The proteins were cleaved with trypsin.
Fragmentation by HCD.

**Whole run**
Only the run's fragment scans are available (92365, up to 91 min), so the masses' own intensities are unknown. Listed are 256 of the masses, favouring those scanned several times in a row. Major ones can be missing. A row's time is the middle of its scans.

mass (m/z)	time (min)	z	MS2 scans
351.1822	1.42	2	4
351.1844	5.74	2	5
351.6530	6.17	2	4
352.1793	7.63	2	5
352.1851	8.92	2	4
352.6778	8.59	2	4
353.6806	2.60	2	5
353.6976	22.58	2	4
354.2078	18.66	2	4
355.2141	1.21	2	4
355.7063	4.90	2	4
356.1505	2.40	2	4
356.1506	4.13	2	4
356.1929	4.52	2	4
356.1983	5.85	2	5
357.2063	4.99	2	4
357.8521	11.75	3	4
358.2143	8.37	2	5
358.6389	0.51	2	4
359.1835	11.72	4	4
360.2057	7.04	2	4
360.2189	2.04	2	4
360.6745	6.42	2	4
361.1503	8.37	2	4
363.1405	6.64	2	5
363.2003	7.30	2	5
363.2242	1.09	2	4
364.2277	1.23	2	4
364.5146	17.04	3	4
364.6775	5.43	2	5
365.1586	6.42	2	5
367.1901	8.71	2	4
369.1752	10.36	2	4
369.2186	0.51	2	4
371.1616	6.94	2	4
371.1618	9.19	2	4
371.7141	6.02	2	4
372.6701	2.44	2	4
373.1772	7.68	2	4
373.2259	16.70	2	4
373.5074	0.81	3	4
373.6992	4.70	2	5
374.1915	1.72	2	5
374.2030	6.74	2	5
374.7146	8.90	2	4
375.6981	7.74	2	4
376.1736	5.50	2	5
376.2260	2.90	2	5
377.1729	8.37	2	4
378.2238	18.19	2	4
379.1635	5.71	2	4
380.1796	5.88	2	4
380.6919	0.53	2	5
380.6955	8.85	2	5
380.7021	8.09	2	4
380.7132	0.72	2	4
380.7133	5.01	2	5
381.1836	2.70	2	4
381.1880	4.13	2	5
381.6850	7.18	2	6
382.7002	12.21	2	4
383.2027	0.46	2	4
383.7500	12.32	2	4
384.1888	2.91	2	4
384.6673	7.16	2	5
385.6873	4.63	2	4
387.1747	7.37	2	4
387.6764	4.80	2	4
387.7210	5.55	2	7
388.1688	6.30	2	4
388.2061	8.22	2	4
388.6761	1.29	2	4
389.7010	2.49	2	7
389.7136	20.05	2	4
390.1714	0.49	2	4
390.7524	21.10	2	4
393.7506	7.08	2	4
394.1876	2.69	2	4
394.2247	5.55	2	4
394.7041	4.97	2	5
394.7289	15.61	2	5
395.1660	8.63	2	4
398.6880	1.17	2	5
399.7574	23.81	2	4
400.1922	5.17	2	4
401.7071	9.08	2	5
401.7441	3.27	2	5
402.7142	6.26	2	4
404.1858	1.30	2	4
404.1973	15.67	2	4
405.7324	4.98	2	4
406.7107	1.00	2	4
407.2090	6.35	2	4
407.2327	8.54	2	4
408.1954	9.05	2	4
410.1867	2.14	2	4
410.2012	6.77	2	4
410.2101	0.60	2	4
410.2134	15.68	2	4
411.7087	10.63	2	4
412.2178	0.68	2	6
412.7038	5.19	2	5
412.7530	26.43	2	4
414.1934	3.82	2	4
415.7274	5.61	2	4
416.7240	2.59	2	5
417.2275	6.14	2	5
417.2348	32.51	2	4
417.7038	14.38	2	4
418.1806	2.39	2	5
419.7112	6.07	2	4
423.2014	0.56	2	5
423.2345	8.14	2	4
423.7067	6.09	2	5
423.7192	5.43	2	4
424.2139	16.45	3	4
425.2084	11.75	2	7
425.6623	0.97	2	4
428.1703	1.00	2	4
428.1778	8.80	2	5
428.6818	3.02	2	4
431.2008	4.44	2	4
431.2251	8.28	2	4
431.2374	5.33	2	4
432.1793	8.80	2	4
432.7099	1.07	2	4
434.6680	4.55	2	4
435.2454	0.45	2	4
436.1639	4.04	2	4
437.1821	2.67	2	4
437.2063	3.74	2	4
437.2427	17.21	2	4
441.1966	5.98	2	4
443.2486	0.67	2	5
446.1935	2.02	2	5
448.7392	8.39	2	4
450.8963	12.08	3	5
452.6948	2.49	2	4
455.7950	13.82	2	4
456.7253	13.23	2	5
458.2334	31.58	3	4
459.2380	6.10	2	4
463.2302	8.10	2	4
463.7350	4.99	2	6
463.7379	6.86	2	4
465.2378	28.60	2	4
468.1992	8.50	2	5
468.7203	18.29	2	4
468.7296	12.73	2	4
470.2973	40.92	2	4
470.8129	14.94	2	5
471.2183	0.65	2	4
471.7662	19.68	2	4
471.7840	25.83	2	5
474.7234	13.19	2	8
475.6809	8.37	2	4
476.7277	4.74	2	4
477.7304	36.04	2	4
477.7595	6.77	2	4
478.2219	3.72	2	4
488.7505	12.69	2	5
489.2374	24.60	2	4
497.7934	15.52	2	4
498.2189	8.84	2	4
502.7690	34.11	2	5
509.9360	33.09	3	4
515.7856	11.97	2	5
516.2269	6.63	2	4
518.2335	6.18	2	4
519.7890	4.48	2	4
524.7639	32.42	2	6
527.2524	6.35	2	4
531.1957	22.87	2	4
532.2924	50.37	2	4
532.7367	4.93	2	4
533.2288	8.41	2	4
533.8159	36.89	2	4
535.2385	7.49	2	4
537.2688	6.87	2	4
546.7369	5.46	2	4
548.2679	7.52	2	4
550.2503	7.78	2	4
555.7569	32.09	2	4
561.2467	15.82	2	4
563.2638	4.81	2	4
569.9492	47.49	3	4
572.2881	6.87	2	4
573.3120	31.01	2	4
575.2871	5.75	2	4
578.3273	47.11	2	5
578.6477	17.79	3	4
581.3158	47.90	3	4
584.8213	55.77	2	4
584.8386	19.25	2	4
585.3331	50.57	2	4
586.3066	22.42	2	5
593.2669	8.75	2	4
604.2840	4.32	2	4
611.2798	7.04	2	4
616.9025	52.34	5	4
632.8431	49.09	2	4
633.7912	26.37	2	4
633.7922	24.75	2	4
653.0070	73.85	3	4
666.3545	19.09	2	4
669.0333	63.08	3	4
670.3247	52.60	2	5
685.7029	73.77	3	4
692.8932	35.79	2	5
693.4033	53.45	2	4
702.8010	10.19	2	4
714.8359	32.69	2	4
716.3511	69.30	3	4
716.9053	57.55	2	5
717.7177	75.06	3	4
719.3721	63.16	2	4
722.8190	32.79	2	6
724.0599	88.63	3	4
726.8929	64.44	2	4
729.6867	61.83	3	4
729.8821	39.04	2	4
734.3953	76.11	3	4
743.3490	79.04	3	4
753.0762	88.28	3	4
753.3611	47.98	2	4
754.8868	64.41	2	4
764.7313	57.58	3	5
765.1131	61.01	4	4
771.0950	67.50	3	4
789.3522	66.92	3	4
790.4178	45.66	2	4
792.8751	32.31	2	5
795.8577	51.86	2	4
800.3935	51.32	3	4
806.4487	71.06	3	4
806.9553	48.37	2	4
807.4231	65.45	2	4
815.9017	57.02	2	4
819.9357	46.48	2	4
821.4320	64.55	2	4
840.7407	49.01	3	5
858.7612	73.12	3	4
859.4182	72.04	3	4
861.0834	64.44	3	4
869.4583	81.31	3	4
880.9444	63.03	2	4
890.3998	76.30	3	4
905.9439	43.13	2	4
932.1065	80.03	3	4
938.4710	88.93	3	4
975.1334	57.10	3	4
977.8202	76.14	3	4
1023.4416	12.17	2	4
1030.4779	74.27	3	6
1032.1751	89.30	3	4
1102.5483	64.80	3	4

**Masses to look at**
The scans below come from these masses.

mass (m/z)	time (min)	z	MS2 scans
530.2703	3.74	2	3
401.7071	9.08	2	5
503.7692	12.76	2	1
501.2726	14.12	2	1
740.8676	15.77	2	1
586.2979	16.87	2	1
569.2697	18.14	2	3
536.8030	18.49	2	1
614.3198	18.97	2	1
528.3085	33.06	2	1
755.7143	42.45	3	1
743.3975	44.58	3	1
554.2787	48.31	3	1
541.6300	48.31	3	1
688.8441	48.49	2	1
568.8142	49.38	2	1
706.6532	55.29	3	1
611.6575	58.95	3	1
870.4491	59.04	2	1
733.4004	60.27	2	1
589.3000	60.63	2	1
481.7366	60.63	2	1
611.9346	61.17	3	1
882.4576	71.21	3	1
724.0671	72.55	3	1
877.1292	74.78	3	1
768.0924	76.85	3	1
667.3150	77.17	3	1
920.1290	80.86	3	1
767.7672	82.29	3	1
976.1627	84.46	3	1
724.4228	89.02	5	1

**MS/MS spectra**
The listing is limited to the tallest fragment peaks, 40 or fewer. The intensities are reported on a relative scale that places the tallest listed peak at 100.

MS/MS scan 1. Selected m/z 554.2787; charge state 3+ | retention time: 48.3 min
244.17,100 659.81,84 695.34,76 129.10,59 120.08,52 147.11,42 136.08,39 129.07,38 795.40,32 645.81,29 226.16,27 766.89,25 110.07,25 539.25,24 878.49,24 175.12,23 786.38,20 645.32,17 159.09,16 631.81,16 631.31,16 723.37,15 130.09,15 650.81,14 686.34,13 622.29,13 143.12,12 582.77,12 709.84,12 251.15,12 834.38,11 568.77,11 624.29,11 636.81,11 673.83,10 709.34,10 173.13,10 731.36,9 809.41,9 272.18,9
Marked peaks: 147.11 -> y1+, 244.17 -> y2+, 834.38 -> y8+, 645.32 -> y13++, 723.37 -> y15++, 766.89 -> y16++, 795.40 -> y17++, 129.07 -> b2+, 129.10 -> y1-H2O+, 130.09 -> y1-NH3+, 226.16 -> y2-H2O+, 636.81 -> y13-NH3++, 686.34 -> y14-NH3++
Potential peptides:
1. AGSGVATLGLPDSPGVPK with a calcium ion in place of two protons (+37.947 Da) (unlocalised) (low)

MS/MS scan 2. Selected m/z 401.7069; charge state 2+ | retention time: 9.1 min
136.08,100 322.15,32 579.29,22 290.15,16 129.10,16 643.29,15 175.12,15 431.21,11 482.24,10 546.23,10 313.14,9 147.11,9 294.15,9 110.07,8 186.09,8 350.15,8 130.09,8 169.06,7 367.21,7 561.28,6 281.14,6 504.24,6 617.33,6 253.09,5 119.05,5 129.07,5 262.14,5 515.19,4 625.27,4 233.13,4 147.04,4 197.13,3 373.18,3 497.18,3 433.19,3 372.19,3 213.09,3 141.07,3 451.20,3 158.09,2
Marked peaks: 147.11 -> y1+, 262.14 -> y2+, 504.24 -> y4+, 617.33 -> y5+, 186.09 -> b2+, 129.10 -> y1-H2O+, 130.09 -> y1-NH3+, 372.19 -> y3-H2O+, 373.18 -> y3-NH3+, 169.06 -> b2-NH3+, 158.09 -> a2+
Potential peptides:
1. GQLNQDK (medium)

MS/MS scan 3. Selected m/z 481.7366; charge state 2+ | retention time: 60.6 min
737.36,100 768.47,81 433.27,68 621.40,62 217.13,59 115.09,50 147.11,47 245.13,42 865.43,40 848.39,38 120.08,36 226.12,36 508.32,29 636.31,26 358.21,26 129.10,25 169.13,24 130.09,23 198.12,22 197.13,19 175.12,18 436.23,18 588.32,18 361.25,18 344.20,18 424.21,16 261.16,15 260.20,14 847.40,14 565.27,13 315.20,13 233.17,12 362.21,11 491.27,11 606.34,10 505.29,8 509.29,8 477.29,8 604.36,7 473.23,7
Marked peaks: 175.12 -> y1+, 436.23 -> y3+, 565.27 -> y4+, 636.31 -> y5+, 737.36 -> y6+, 865.43 -> y7+, 226.12 -> b2+, 847.40 -> y7-H2O+, 848.39 -> y7-NH3+, 424.21 -> y7-H2O++, 198.12 -> a2+, 473.23 -> precursor-NH3++, 120.08 -> imm. F
Potential peptides:
1. PQTAENFR (high)

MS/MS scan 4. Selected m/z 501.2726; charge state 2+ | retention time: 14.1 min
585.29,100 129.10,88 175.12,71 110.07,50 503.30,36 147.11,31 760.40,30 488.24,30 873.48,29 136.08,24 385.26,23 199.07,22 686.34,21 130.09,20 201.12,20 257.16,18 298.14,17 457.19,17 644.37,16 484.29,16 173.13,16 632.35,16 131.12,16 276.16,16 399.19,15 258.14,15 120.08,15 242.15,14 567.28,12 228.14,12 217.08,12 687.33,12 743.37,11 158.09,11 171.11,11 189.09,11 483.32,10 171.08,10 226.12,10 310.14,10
Marked peaks: none made
Potential peptides: no reliable match

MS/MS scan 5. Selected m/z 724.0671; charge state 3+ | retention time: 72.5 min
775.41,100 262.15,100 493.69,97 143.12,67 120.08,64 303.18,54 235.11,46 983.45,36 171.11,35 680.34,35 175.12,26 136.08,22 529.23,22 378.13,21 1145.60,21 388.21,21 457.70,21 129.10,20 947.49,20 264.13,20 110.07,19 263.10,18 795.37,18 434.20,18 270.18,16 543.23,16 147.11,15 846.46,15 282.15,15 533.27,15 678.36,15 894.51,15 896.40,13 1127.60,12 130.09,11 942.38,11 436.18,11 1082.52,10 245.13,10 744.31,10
Marked peaks: 175.12 -> y1+, 303.18 -> y2+, 678.36 -> y5+, 775.41 -> y6+, 388.21 -> y6++, 846.46 -> y7+, 947.49 -> y8+, 1145.60 -> y10+, 270.18 -> b3+, 1127.60 -> y10-H2O+, 894.51 -> b9-H2O+, 129.10 -> a2+, 120.08 -> imm. F
Potential peptides:
1. VGLIQNSISLPTTAPFLDQR (fairly high)

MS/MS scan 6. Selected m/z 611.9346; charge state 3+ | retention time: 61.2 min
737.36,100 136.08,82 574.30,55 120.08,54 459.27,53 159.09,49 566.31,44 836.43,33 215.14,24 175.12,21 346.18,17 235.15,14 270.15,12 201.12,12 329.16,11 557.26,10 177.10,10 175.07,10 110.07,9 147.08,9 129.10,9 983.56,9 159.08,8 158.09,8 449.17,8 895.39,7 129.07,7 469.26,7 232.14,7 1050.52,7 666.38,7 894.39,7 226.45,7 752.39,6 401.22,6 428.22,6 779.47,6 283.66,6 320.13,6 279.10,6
Marked peaks: 175.12 -> y1+, 469.26 -> y3+, 566.31 -> y4+, 283.66 -> y4++, 752.39 -> y5+, 158.09 -> y1-NH3+, 110.07 -> imm. H, 120.08 -> imm. F, 136.08 -> imm. Y, 159.09 -> imm. W
Potential peptides:
1. MFHEMYNEWPFFR (fairly high)

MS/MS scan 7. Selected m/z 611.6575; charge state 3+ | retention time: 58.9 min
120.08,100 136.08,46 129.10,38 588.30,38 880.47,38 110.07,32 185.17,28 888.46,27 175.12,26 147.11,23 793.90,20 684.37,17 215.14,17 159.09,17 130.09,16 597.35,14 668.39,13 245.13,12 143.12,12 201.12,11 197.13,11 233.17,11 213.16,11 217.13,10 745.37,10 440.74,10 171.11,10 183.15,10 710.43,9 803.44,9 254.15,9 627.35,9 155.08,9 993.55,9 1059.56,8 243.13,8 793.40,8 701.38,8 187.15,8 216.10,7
Marked peaks: 147.11 -> y1+, 588.30 -> y5+, 701.38 -> y6+, 627.35 -> b5+, 684.37 -> b6+, 888.46 -> b8+, 129.10 -> y1-H2O+, 130.09 -> y1-NH3+, 120.08 -> imm. F
Potential peptides:
1. RLEIDGFGPFIPTDQK (fairly high)

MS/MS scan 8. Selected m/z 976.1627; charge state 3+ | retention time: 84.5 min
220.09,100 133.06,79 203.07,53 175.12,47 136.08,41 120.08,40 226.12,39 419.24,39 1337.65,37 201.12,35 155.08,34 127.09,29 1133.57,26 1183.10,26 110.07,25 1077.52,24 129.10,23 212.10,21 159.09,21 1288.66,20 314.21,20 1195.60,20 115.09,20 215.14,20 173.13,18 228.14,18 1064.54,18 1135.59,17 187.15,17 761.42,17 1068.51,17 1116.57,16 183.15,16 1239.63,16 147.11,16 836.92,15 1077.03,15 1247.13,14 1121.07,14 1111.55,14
Marked peaks: none made
Potential peptides: no confident match

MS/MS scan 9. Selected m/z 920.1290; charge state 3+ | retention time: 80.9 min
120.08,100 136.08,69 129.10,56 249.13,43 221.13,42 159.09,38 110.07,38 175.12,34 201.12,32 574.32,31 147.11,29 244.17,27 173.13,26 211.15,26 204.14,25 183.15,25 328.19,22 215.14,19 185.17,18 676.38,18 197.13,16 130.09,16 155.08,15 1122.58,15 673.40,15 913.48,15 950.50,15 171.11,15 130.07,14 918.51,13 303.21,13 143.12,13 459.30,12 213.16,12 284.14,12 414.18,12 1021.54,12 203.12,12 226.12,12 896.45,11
Marked peaks: 147.11 -> y1+, 204.14 -> y2+, 303.21 -> y3+, 459.30 -> y5+, 574.32 -> y6+, 673.40 -> y7+, 950.50 -> y9+, 1021.54 -> y10+, 1122.58 -> y11+, 213.16 -> b2+, 328.19 -> b3+, 913.48 -> b8+, 129.10 -> y1-H2O+, 130.09 -> y1-NH3+, 896.45 -> b8-NH3+, 185.17 -> a2+, 155.08 -> int(PG), 226.12 -> int(APG), 120.08 -> imm. F, 136.08 -> imm. Y, 159.09 -> imm. W
Potential peptides:
1. VLDLWTNAPGMQFYTANYVDGVVGK (fairly high)

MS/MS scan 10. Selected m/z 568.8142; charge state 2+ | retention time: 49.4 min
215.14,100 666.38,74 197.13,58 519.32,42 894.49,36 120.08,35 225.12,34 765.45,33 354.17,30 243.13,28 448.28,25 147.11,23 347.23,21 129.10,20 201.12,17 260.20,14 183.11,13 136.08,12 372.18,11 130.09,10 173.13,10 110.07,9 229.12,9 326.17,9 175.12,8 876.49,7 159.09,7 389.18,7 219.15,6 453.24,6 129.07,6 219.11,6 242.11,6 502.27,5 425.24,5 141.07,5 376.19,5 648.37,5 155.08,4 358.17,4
Marked peaks: 147.11 -> y1+, 260.20 -> y2+, 347.23 -> y3+, 448.28 -> y4+, 519.32 -> y5+, 666.38 -> y6+, 765.45 -> y7+, 894.49 -> y8+, 243.13 -> b2+, 372.18 -> b3+, 129.10 -> y1-H2O+, 130.09 -> y1-NH3+, 648.37 -> y6-H2O+, 876.49 -> y8-H2O+, 225.12 -> b2-H2O+, 354.17 -> b3-H2O+, 453.24 -> b4-H2O+, 215.14 -> a2+, 173.13 -> int(SL-CO), 183.11 -> int(SL-H2O), 201.12 -> int(SL), 219.11 -> int(FA), 229.12 -> int(EV), 376.19 -> int(EVF), 120.08 -> imm. F
Potential peptides:
1. ELEVFATSLK (high)

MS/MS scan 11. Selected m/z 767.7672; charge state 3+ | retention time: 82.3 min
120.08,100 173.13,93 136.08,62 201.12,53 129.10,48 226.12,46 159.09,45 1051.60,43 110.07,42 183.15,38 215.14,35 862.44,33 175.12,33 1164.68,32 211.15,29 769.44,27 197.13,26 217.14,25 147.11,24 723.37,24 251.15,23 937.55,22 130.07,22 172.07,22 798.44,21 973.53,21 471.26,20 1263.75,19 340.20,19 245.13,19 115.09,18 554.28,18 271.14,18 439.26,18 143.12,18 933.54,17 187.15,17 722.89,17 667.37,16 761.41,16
Marked peaks: 147.11 -> y1+, 937.55 -> y9+, 1051.60 -> y10+, 1164.68 -> y11+, 1263.75 -> y12+, 201.12 -> b2+, 471.26 -> b5+, 129.10 -> y1-H2O+, 173.13 -> a2+, 271.14 -> int(GNV), 439.26 -> int(IDPL), 110.07 -> imm. H
Potential peptides:
1. SLGNVIDPLEVINGIELAGLHK (fairly high)

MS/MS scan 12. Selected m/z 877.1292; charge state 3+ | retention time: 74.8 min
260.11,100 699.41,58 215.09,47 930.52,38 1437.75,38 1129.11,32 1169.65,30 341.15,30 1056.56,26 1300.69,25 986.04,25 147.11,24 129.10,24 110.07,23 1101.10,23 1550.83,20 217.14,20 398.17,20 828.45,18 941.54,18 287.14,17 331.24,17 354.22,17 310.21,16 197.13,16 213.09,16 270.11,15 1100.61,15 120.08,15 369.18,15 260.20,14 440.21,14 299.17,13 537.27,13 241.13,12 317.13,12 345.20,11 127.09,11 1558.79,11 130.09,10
Marked peaks: 147.11 -> y1+, 260.20 -> y2+, 331.24 -> y3+, 699.41 -> y7+, 828.45 -> y8+, 941.54 -> y9+, 1056.56 -> y10+, 1169.65 -> y11+, 1300.69 -> y12+, 1437.75 -> y13+, 1550.83 -> y14+, 930.52 -> y17++, 1129.11 -> y21++, 260.11 -> b3+, 129.10 -> y1-H2O+, 130.09 -> y1-NH3+, 986.04 -> y18-NH3++, 197.13 -> int(PV), 213.09 -> int(PD), 270.11 -> int(GPD), 310.21 -> int(PVI), 341.15 -> int(PDQ), 369.18 -> int(EPAA), 398.17 -> int(GPDQ), 440.21 -> int(DQPV), 537.27 -> int(PDQPV), 110.07 -> imm. H
Potential peptides:
1. GAMLGPDQPVIIHMLDIEPAAEALK (high)

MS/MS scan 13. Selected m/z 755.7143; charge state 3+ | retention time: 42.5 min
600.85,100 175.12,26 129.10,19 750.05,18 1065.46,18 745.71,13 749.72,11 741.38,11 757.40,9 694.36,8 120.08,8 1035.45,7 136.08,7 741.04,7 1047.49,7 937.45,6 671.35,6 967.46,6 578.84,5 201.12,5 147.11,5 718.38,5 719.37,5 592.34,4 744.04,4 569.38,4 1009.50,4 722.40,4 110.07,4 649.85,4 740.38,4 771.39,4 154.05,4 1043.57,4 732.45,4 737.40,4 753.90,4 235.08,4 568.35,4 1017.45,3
Marked peaks: 175.12 -> y1+, 569.38 -> y5+, 732.45 -> y6+, 600.85 -> y10++, 722.40 -> y12++, 1065.46 -> b11+, 592.34 -> y10-NH3++, 649.85 -> y11-NH3++, 129.10 -> a2+, 749.72 -> precursor-H2O+++, 750.05 -> precursor-NH3+++, 136.08 -> imm. Y
Potential peptides:
1. GVGSVVAVDQDPNTRYPVVVR and a calcium ion in place of two protons (+37.947 Da), position not fixed by the fragments (low)

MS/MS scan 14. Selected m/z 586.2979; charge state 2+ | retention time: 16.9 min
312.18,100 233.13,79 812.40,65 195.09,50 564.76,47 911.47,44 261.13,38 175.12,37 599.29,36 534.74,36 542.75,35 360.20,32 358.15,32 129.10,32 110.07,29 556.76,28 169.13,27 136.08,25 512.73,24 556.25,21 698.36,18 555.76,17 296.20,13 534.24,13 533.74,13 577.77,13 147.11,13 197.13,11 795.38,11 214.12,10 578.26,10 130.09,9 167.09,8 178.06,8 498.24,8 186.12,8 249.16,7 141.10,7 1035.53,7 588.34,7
Marked peaks: 175.12 -> y1+, 312.18 -> y2+, 498.24 -> y4+, 599.29 -> y5+, 698.36 -> y6+, 812.40 -> y7+, 911.47 -> y8+, 261.13 -> b2+, 360.20 -> b3+, 795.38 -> y7-NH3+, 197.13 -> b2-CH4SO+, 296.20 -> b3-CH4SO+, 233.13 -> a2+, 186.12 -> int(VN-CO), 214.12 -> int(VN), 110.07 -> imm. H
Potential peptides:
1. M(+15.99)LVNVTADHR (high)

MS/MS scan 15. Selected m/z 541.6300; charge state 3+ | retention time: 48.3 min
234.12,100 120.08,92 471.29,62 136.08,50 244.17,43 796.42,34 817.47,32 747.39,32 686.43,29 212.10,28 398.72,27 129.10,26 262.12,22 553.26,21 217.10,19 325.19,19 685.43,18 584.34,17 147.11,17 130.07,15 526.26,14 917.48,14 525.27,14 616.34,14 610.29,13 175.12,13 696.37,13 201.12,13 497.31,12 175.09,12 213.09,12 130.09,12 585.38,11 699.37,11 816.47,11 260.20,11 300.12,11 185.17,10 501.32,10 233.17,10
Marked peaks: 147.11 -> y1+, 244.17 -> y2+, 497.31 -> y5+, 584.34 -> y6+, 699.37 -> y7+, 796.42 -> y8+, 398.72 -> y8++, 129.10 -> y1-H2O+, 130.09 -> y1-NH3+, 526.26 -> b7-H2O+, 696.37 -> b9-H2O+, 300.12 -> int(PDS), 553.26 -> int(PDSPGV)
Potential peptides:
1. AGSGVATLGLPDSPGVPK (fairly high)

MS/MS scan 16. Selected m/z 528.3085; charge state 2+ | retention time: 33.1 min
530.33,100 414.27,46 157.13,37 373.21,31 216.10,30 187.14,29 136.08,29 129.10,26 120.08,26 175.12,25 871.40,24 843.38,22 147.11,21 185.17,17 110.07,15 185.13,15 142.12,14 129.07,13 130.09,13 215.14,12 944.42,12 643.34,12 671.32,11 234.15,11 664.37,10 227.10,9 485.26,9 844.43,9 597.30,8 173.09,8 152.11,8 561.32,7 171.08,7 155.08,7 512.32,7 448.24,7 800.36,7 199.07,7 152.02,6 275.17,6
Marked peaks: 147.11 -> y1+, 373.21 -> y3+, 216.10 -> b2+, 129.10 -> y1-H2O+, 130.09 -> y1-NH3+, 199.07 -> b2-NH3+
Potential peptides:
1. TNAGILLPEK (fairly high)

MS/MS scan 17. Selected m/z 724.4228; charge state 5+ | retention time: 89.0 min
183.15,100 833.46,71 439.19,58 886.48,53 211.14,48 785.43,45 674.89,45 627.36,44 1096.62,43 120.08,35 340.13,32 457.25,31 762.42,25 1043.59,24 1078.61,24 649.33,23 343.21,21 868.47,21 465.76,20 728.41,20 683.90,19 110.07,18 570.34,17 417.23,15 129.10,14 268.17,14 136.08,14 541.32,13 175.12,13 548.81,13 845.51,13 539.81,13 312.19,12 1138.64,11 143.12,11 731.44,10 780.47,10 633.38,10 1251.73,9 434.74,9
Marked peaks: 175.12 -> y1+, 343.21 -> y3+, 457.25 -> y4+, 570.34 -> y5+, 627.36 -> y6+, 728.41 -> y7+, 785.43 -> y8+, 886.48 -> y9+, 1096.62 -> y11+, 548.81 -> y11++, 340.13 -> b3+, 439.19 -> b4+, 649.33 -> b6+, 762.42 -> b7+, 833.46 -> b8+, 417.23 -> b8++, 465.76 -> b9++, 1043.59 -> b10+, 868.47 -> y9-H2O+, 434.74 -> y9-H2O++, 1078.61 -> y11-H2O+, 539.81 -> y11-H2O++, 183.15 -> int(PI-CO), 211.14 -> int(PI), 268.17 -> int(PIG), 312.19 -> int(TIP), 110.07 -> imm. H, 120.08 -> imm. F
Potential peptides:
1. DSHVPILAPLPIGFAVFLVHLATIPITGTGINPAR (medium)
2. DSHVPLLAPLPIGFAVFLVHLATIPITGTGINPAR (very low)
Leucine and isoleucine cannot be told apart here.

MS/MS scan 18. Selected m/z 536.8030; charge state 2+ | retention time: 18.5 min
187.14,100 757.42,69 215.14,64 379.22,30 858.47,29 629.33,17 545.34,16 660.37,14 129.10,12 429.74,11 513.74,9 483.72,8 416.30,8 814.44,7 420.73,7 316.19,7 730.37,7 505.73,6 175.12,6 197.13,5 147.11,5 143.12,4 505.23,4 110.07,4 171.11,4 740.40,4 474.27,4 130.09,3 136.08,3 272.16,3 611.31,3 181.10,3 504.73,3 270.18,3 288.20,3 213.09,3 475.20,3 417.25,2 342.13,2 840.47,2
Marked peaks: 147.11 -> y1+, 416.30 -> y3+, 545.34 -> y4+, 660.37 -> y5+, 757.42 -> y6+, 379.22 -> y6++, 858.47 -> y7+, 429.74 -> y7++, 215.14 -> b2+, 316.19 -> b3+, 129.10 -> y1-H2O+, 130.09 -> y1-NH3+, 740.40 -> y6-NH3+, 840.47 -> y7-H2O+, 420.73 -> y7-H2O++, 197.13 -> b2-H2O+, 187.14 -> a2+, 213.09 -> int(PD), 342.13 -> int(PDE), 611.31 -> int(PDELR)
Potential peptides:
1. TLTPDELRK (high)

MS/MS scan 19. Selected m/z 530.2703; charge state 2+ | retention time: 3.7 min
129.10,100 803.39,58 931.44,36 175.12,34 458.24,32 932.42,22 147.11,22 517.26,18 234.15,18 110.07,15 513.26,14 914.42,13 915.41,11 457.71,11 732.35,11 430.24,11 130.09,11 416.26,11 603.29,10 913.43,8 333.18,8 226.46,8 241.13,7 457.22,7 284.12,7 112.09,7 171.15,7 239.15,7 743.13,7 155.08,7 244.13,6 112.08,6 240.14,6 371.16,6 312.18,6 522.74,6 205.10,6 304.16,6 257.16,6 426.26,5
Marked peaks: 175.12 -> y1+, 312.18 -> y2+, 732.35 -> y5+, 803.39 -> y6+, 931.44 -> y7+, 257.16 -> b2+, 913.43 -> y7-H2O+, 914.42 -> y7-NH3+, 457.22 -> y7-H2O++, 457.71 -> y7-NH3++, 239.15 -> b2-H2O+, 240.14 -> b2-NH3+, 110.07 -> imm. H, 112.09 -> imm. R-NH3
Potential peptides:
1. KQAEQYHR (high)

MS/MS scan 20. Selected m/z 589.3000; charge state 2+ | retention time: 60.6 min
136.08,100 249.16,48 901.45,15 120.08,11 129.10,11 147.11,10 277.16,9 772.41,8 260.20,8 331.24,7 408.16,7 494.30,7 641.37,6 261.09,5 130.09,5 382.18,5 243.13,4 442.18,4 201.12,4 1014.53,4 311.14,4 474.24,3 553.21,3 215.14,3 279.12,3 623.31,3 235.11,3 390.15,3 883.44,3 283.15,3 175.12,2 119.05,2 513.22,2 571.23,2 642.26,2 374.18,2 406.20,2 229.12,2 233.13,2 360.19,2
Marked peaks: 147.11 -> y1+, 260.20 -> y2+, 331.24 -> y3+, 494.30 -> y4+, 641.37 -> y5+, 772.41 -> y6+, 901.45 -> y7+, 1014.53 -> y8+, 277.16 -> b2+, 406.20 -> b3+, 129.10 -> y1-H2O+, 130.09 -> y1-NH3+, 883.44 -> y7-H2O+, 249.16 -> a2+, 215.14 -> int(LE-CO), 235.11 -> int(YA), 243.13 -> int(LE), 261.09 -> int(EM), 279.12 -> int(MF), 283.15 -> int(FY-CO), 311.14 -> int(FY), 382.18 -> int(FYA), 390.15 -> int(EMF-H2O), 408.16 -> int(EMF), 442.18 -> int(MFY), 513.22 -> int(MFYA), 571.23 -> int(EMFY), 120.08 -> imm. F, 136.08 -> imm. Y
Potential peptides:
1. YLEMFYALK (high)

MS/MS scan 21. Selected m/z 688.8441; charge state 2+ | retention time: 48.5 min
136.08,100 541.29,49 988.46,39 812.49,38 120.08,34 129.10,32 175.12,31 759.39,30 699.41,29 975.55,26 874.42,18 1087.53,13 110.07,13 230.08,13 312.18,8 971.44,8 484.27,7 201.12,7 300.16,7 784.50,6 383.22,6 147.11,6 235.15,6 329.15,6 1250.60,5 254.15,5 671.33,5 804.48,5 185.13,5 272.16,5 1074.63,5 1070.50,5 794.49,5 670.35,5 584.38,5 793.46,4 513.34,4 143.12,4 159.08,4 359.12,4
Marked peaks: 175.12 -> y1+, 804.48 -> y7+, 120.08 -> imm. F
Potential peptides:
1. QEDAEAFLAQVR (low)
2. RGGGGRTPSSSSGGR picked at isotope +1 (very low)
The evidence is split between these peptides.
Probable second peptide in the scan: KLASLADLYVNDAFGTAHR (3+, m/z 688.03): 312.18 -> y2+, 383.22 -> y3+, 484.27 -> y4+, 513.34 -> b5+, 541.29 -> y5+, 699.41 -> b7+, 759.39 -> y7+, 812.49 -> b8+, 874.42 -> y8+, 975.55 -> b9+, 988.46 -> y9+, 1074.63 -> b10+, 1087.53 -> y10+

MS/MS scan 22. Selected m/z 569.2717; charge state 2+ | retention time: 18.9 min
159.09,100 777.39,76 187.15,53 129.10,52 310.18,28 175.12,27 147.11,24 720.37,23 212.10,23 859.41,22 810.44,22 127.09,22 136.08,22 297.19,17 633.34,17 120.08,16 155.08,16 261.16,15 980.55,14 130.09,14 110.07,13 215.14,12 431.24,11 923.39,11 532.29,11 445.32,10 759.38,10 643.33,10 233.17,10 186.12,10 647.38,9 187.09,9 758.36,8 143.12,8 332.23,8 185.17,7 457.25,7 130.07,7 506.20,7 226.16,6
Marked peaks: 175.12 -> y1+, 923.39 -> y7+, 215.14 -> b2+, 643.33 -> y5-CH4SO+, 758.36 -> y6-CH4SO+, 859.41 -> y7-CH4SO+, 187.15 -> a2+, 110.07 -> imm. H, 120.08 -> imm. F
Potential peptides:
1. TLTDFM(+15.99)HTR (fairly high)

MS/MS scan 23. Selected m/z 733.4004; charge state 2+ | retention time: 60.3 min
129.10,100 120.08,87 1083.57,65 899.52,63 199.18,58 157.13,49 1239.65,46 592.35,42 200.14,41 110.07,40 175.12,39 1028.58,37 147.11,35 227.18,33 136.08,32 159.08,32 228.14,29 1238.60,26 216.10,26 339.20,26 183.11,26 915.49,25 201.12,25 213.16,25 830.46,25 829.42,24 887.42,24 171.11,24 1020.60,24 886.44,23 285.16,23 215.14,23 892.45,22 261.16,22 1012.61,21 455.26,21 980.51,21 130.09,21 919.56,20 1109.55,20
Marked peaks: 147.11 -> y1+, 592.35 -> y5+, 919.56 -> y8+, 1020.60 -> y9+, 159.08 -> b2+, 129.10 -> y1-H2O+, 130.09 -> y1-NH3+, 120.08 -> imm. F
Potential peptides:
1. TGSEATTLIGLFQK (fairly high)

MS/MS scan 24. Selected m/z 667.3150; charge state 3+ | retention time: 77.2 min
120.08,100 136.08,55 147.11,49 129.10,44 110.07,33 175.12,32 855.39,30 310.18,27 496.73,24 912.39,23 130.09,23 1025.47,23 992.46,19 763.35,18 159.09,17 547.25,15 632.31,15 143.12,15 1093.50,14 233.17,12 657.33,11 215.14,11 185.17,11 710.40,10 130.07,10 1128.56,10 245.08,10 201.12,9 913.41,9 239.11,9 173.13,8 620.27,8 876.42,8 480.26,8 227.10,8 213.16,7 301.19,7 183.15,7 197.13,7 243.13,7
Marked peaks: 147.11 -> y1+, 301.19 -> y3+, 632.31 -> y6+, 763.35 -> y7+, 129.10 -> y1-H2O+, 130.09 -> y1-NH3+, 120.08 -> imm. F
Potential peptides:
1. VFQGFMVDEALMEMAGPK (fairly high)

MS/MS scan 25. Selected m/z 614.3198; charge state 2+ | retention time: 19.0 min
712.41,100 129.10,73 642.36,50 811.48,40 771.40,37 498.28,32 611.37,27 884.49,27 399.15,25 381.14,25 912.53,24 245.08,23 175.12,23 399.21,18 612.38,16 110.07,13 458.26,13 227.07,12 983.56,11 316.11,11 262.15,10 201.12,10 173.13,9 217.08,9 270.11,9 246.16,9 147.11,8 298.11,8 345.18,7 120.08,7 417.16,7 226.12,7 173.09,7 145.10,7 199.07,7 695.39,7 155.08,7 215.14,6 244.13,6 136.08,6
Marked peaks: 175.12 -> y1+, 262.15 -> y2+, 399.21 -> y3+, 498.28 -> y4+, 611.37 -> y5+, 712.41 -> y6+, 811.48 -> y7+, 912.53 -> y8+, 983.56 -> y9+, 245.08 -> b2+, 316.11 -> b3+, 417.16 -> b4+, 695.39 -> y6-NH3+, 227.07 -> b2-H2O+, 298.11 -> b3-H2O+, 399.15 -> b4-H2O+, 217.08 -> a2+, 145.10 -> int(AT-CO), 155.08 -> int(AT-H2O), 173.09 -> int(AT), 173.13 -> int(TV-CO), 201.12 -> int(TV), 215.14 -> int(TI), 110.07 -> imm. H
Potential peptides:
1. EDATVTIVHSR (high)

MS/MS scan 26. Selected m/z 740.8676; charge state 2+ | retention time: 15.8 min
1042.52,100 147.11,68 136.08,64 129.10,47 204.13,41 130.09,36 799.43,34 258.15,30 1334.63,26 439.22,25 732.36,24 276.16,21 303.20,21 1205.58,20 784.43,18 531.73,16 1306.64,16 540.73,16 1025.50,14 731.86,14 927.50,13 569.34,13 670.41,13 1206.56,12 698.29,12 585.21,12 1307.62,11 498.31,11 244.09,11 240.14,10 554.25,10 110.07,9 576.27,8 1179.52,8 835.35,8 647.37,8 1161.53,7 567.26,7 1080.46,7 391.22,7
Marked peaks: 147.11 -> y1+, 276.16 -> y2+, 439.22 -> y3+, 554.25 -> y4+, 498.31 -> b4+, 569.34 -> b5+, 799.43 -> b7+, 927.50 -> b8+, 1042.52 -> b9+, 1205.58 -> b10+, 1334.63 -> b11+, 129.10 -> y1-H2O+, 130.09 -> y1-NH3+, 258.15 -> y2-H2O+, 1306.64 -> y11-H2O+, 1307.62 -> y11-NH3+, 391.22 -> b7-H2O++, 1025.50 -> b9-NH3+, 731.86 -> precursor-H2O++, 732.36 -> precursor-NH3++, 244.09 -> int(QD), 136.08 -> imm. Y
Potential peptides:
1. RIVEATEQDYEK (high)

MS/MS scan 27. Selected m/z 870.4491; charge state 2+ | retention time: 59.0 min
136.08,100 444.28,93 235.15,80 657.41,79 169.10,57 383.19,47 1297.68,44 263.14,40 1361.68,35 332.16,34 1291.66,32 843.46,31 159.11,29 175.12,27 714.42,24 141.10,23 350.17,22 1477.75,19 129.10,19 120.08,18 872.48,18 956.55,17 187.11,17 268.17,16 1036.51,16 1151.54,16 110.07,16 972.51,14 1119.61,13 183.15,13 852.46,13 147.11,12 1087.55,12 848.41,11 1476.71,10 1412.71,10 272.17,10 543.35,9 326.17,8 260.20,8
Marked peaks: 147.11 -> y1+, 260.20 -> y2+, 444.28 -> y4+, 543.35 -> y5+, 714.42 -> y7+, 843.46 -> y8+, 956.55 -> y9+, 1119.61 -> y10+, 1291.66 -> y12+, 263.14 -> b2+, 350.17 -> b3+, 129.10 -> y1-H2O+, 332.16 -> b3-H2O+, 235.15 -> a2+, 159.11 -> int(VS-CO), 169.10 -> int(VS-H2O), 187.11 -> int(VS), 136.08 -> imm. Y
Potential peptides:
1. YVSVGDYIEGNVPSLK (high)

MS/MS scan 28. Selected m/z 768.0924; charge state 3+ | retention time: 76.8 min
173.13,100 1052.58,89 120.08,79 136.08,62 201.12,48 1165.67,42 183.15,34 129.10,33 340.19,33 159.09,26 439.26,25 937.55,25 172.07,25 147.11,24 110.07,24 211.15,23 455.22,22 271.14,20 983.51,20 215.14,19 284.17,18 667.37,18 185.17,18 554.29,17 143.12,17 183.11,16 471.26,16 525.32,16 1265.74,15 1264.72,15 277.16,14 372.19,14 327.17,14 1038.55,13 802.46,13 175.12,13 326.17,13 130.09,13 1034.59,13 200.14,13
Relative to scan 11, the neutral mass is about 0.98 Da heavier. The peaks in common include that scan's b2+, b5+, y1+ and y9+. Moved by the same mass: scan 11's y10+ to 1052.58, y11+ to 1165.67, y12+ to 1264.72.
Marked peaks: 147.11 -> y1+, 284.17 -> y2+, 525.32 -> y5+, 937.55 -> y9+, 1052.58 -> y10+, 1165.67 -> y11+, 1264.72 -> y12+, 802.46 -> y15++, 201.12 -> b2+, 372.19 -> b4+, 471.26 -> b5+, 1038.55 -> b10+, 129.10 -> y1-H2O+, 130.09 -> y1-NH3+, 183.11 -> b2-H2O+, 173.13 -> a2+, 172.07 -> int(GN), 183.15 -> int(PL-CO), 211.15 -> int(PL), 271.14 -> int(GNV), 326.17 -> int(IDP), 340.19 -> int(PLE), 439.26 -> int(IDPL), 455.22 -> int(DPLE), 667.37 -> int(PLEVIN(+0.98)), 110.07 -> imm. H
Potential peptides:
1. SLGNVIDPLEVIN(+0.98)GIELAGLHK (high)

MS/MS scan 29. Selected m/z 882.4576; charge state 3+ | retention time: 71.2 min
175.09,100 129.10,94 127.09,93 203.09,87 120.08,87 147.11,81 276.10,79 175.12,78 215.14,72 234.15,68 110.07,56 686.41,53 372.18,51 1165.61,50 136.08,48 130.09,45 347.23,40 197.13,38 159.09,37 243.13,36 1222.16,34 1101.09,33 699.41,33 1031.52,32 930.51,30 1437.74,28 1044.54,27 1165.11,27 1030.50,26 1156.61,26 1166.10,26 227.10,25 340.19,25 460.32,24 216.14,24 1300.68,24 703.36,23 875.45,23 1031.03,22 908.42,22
Compared with scan 12, this peptide measures about 15.99 Da heavier. Recurring here: scan 12's y1+, y7+, y12+, y13+ and y17++.
Marked peaks: 147.11 -> y1+, 699.41 -> y7+, 1300.68 -> y12+, 1437.74 -> y13+, 930.51 -> y17++, 276.10 -> b3+, 129.10 -> y1-H2O+, 130.09 -> y1-NH3+, 340.19 -> int(IEP), 110.07 -> imm. H
Potential peptides:
1. GAM(+15.99)LGPDQPVIIHMLDIEPAAEALK (fairly high)

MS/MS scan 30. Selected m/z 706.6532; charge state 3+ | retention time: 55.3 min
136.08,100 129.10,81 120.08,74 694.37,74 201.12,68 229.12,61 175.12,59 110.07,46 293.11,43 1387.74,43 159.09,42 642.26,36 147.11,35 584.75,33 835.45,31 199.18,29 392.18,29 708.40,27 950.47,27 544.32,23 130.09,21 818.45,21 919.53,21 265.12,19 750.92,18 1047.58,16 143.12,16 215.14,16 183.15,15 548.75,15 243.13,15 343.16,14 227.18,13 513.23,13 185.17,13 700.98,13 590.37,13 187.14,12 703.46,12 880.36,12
Marked peaks: 175.12 -> y1+, 544.32 -> y5+, 835.45 -> y7+, 950.47 -> y8+, 229.12 -> b2+, 343.16 -> b3+, 201.12 -> a2+, 700.98 -> precursor-NH3+++, 136.08 -> imm. Y
Potential peptides:
1. VENLYEGPLDDQYANAIR plus a calcium ion in place of two protons (+37.947 Da), site not determined (low)

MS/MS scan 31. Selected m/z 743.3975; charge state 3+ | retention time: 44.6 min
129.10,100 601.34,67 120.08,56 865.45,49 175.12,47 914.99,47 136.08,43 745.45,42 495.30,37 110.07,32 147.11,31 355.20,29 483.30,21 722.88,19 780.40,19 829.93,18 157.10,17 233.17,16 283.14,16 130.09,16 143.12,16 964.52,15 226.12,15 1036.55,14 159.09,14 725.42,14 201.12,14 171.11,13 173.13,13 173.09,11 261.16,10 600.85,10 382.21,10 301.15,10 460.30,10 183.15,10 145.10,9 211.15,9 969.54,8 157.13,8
Marked peaks: 175.12 -> y1+, 495.30 -> y8++, 601.34 -> y10++, 722.88 -> y12++, 780.40 -> y13++, 829.93 -> y14++, 865.45 -> y15++, 914.99 -> y16++, 964.52 -> y17++, 1036.55 -> y19++, 157.10 -> b2+, 301.15 -> b4+, 283.14 -> b4-H2O+, 382.21 -> b5-H2O+, 129.10 -> a2+, 143.12 -> int(VA-CO), 171.11 -> int(VA), 136.08 -> imm. Y
Potential peptides:
1. GVGSVVAVDQDPN(+0.98)TRYPVVVR (high)

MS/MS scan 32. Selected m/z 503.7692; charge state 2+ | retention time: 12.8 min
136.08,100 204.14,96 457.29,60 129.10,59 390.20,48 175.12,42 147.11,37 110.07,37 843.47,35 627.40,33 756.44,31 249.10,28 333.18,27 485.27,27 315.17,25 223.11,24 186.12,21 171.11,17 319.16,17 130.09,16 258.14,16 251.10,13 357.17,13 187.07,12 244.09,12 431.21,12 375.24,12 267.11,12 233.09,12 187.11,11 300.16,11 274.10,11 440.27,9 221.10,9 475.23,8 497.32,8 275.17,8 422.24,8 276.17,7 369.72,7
Marked peaks: 175.12 -> y1+, 457.29 -> y4+, 627.40 -> y6+, 756.44 -> y7+, 843.47 -> y8+, 422.24 -> y8++, 251.10 -> b2+, 440.27 -> y4-NH3+, 369.72 -> y7-H2O++, 233.09 -> b2-H2O+, 223.11 -> a2+, 274.10 -> int(SEG), 300.16 -> int(EGL), 136.08 -> imm. Y
Potential peptides:
1. YSEGLPGKR (high)

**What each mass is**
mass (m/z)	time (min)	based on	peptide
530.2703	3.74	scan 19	KQAEQYHR
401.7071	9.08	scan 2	GQLNQDK (uncertain)
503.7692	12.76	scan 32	YSEGLPGKR
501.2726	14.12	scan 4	unknown
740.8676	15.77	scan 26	RIVEATEQDYEK
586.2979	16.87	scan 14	M(+15.99)LVNVTADHR
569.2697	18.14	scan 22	TLTDFM(+15.99)HTR
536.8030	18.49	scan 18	TLTPDELRK
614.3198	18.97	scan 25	EDATVTIVHSR
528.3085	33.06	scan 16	TNAGILLPEK
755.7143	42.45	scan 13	GVGSVVAVDQDPNTRYPVVVR and a calcium ion in place of two protons (+37.947 Da), position not fixed by the fragments (only a guess)
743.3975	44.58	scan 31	GVGSVVAVDQDPN(+0.98)TRYPVVVR
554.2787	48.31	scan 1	AGSGVATLGLPDSPGVPK with a calcium ion in place of two protons (+37.947 Da); the site is not settled (only a guess)
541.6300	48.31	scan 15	AGSGVATLGLPDSPGVPK
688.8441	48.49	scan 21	QEDAEAFLAQVR (uncertain)
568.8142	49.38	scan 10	ELEVFATSLK
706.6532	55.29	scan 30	VENLYEGPLDDQYANAIR plus a calcium ion in place of two protons (+37.947 Da), site not determined (only a guess)
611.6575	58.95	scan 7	RLEIDGFGPFIPTDQK
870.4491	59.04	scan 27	YVSVGDYIEGNVPSLK
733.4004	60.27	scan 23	TGSEATTLIGLFQK
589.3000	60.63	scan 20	YLEMFYALK
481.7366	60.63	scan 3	PQTAENFR
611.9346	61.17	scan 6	MFHEMYNEWPFFR
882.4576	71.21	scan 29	GAM(+15.99)LGPDQPVIIHMLDIEPAAEALK
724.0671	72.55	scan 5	VGLIQNSISLPTTAPFLDQR
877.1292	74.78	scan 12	GAMLGPDQPVIIHMLDIEPAAEALK
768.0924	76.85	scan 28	SLGNVIDPLEVIN(+0.98)GIELAGLHK
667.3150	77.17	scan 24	VFQGFMVDEALMEMAGPK
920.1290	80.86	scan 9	VLDLWTNAPGMQFYTANYVDGVVGK
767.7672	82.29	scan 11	SLGNVIDPLEVINGIELAGLHK
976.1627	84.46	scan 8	unknown
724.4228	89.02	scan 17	DSHVPILAPLPIGFAVFLVHLATIPITGTGINPAR (I or L uncertain)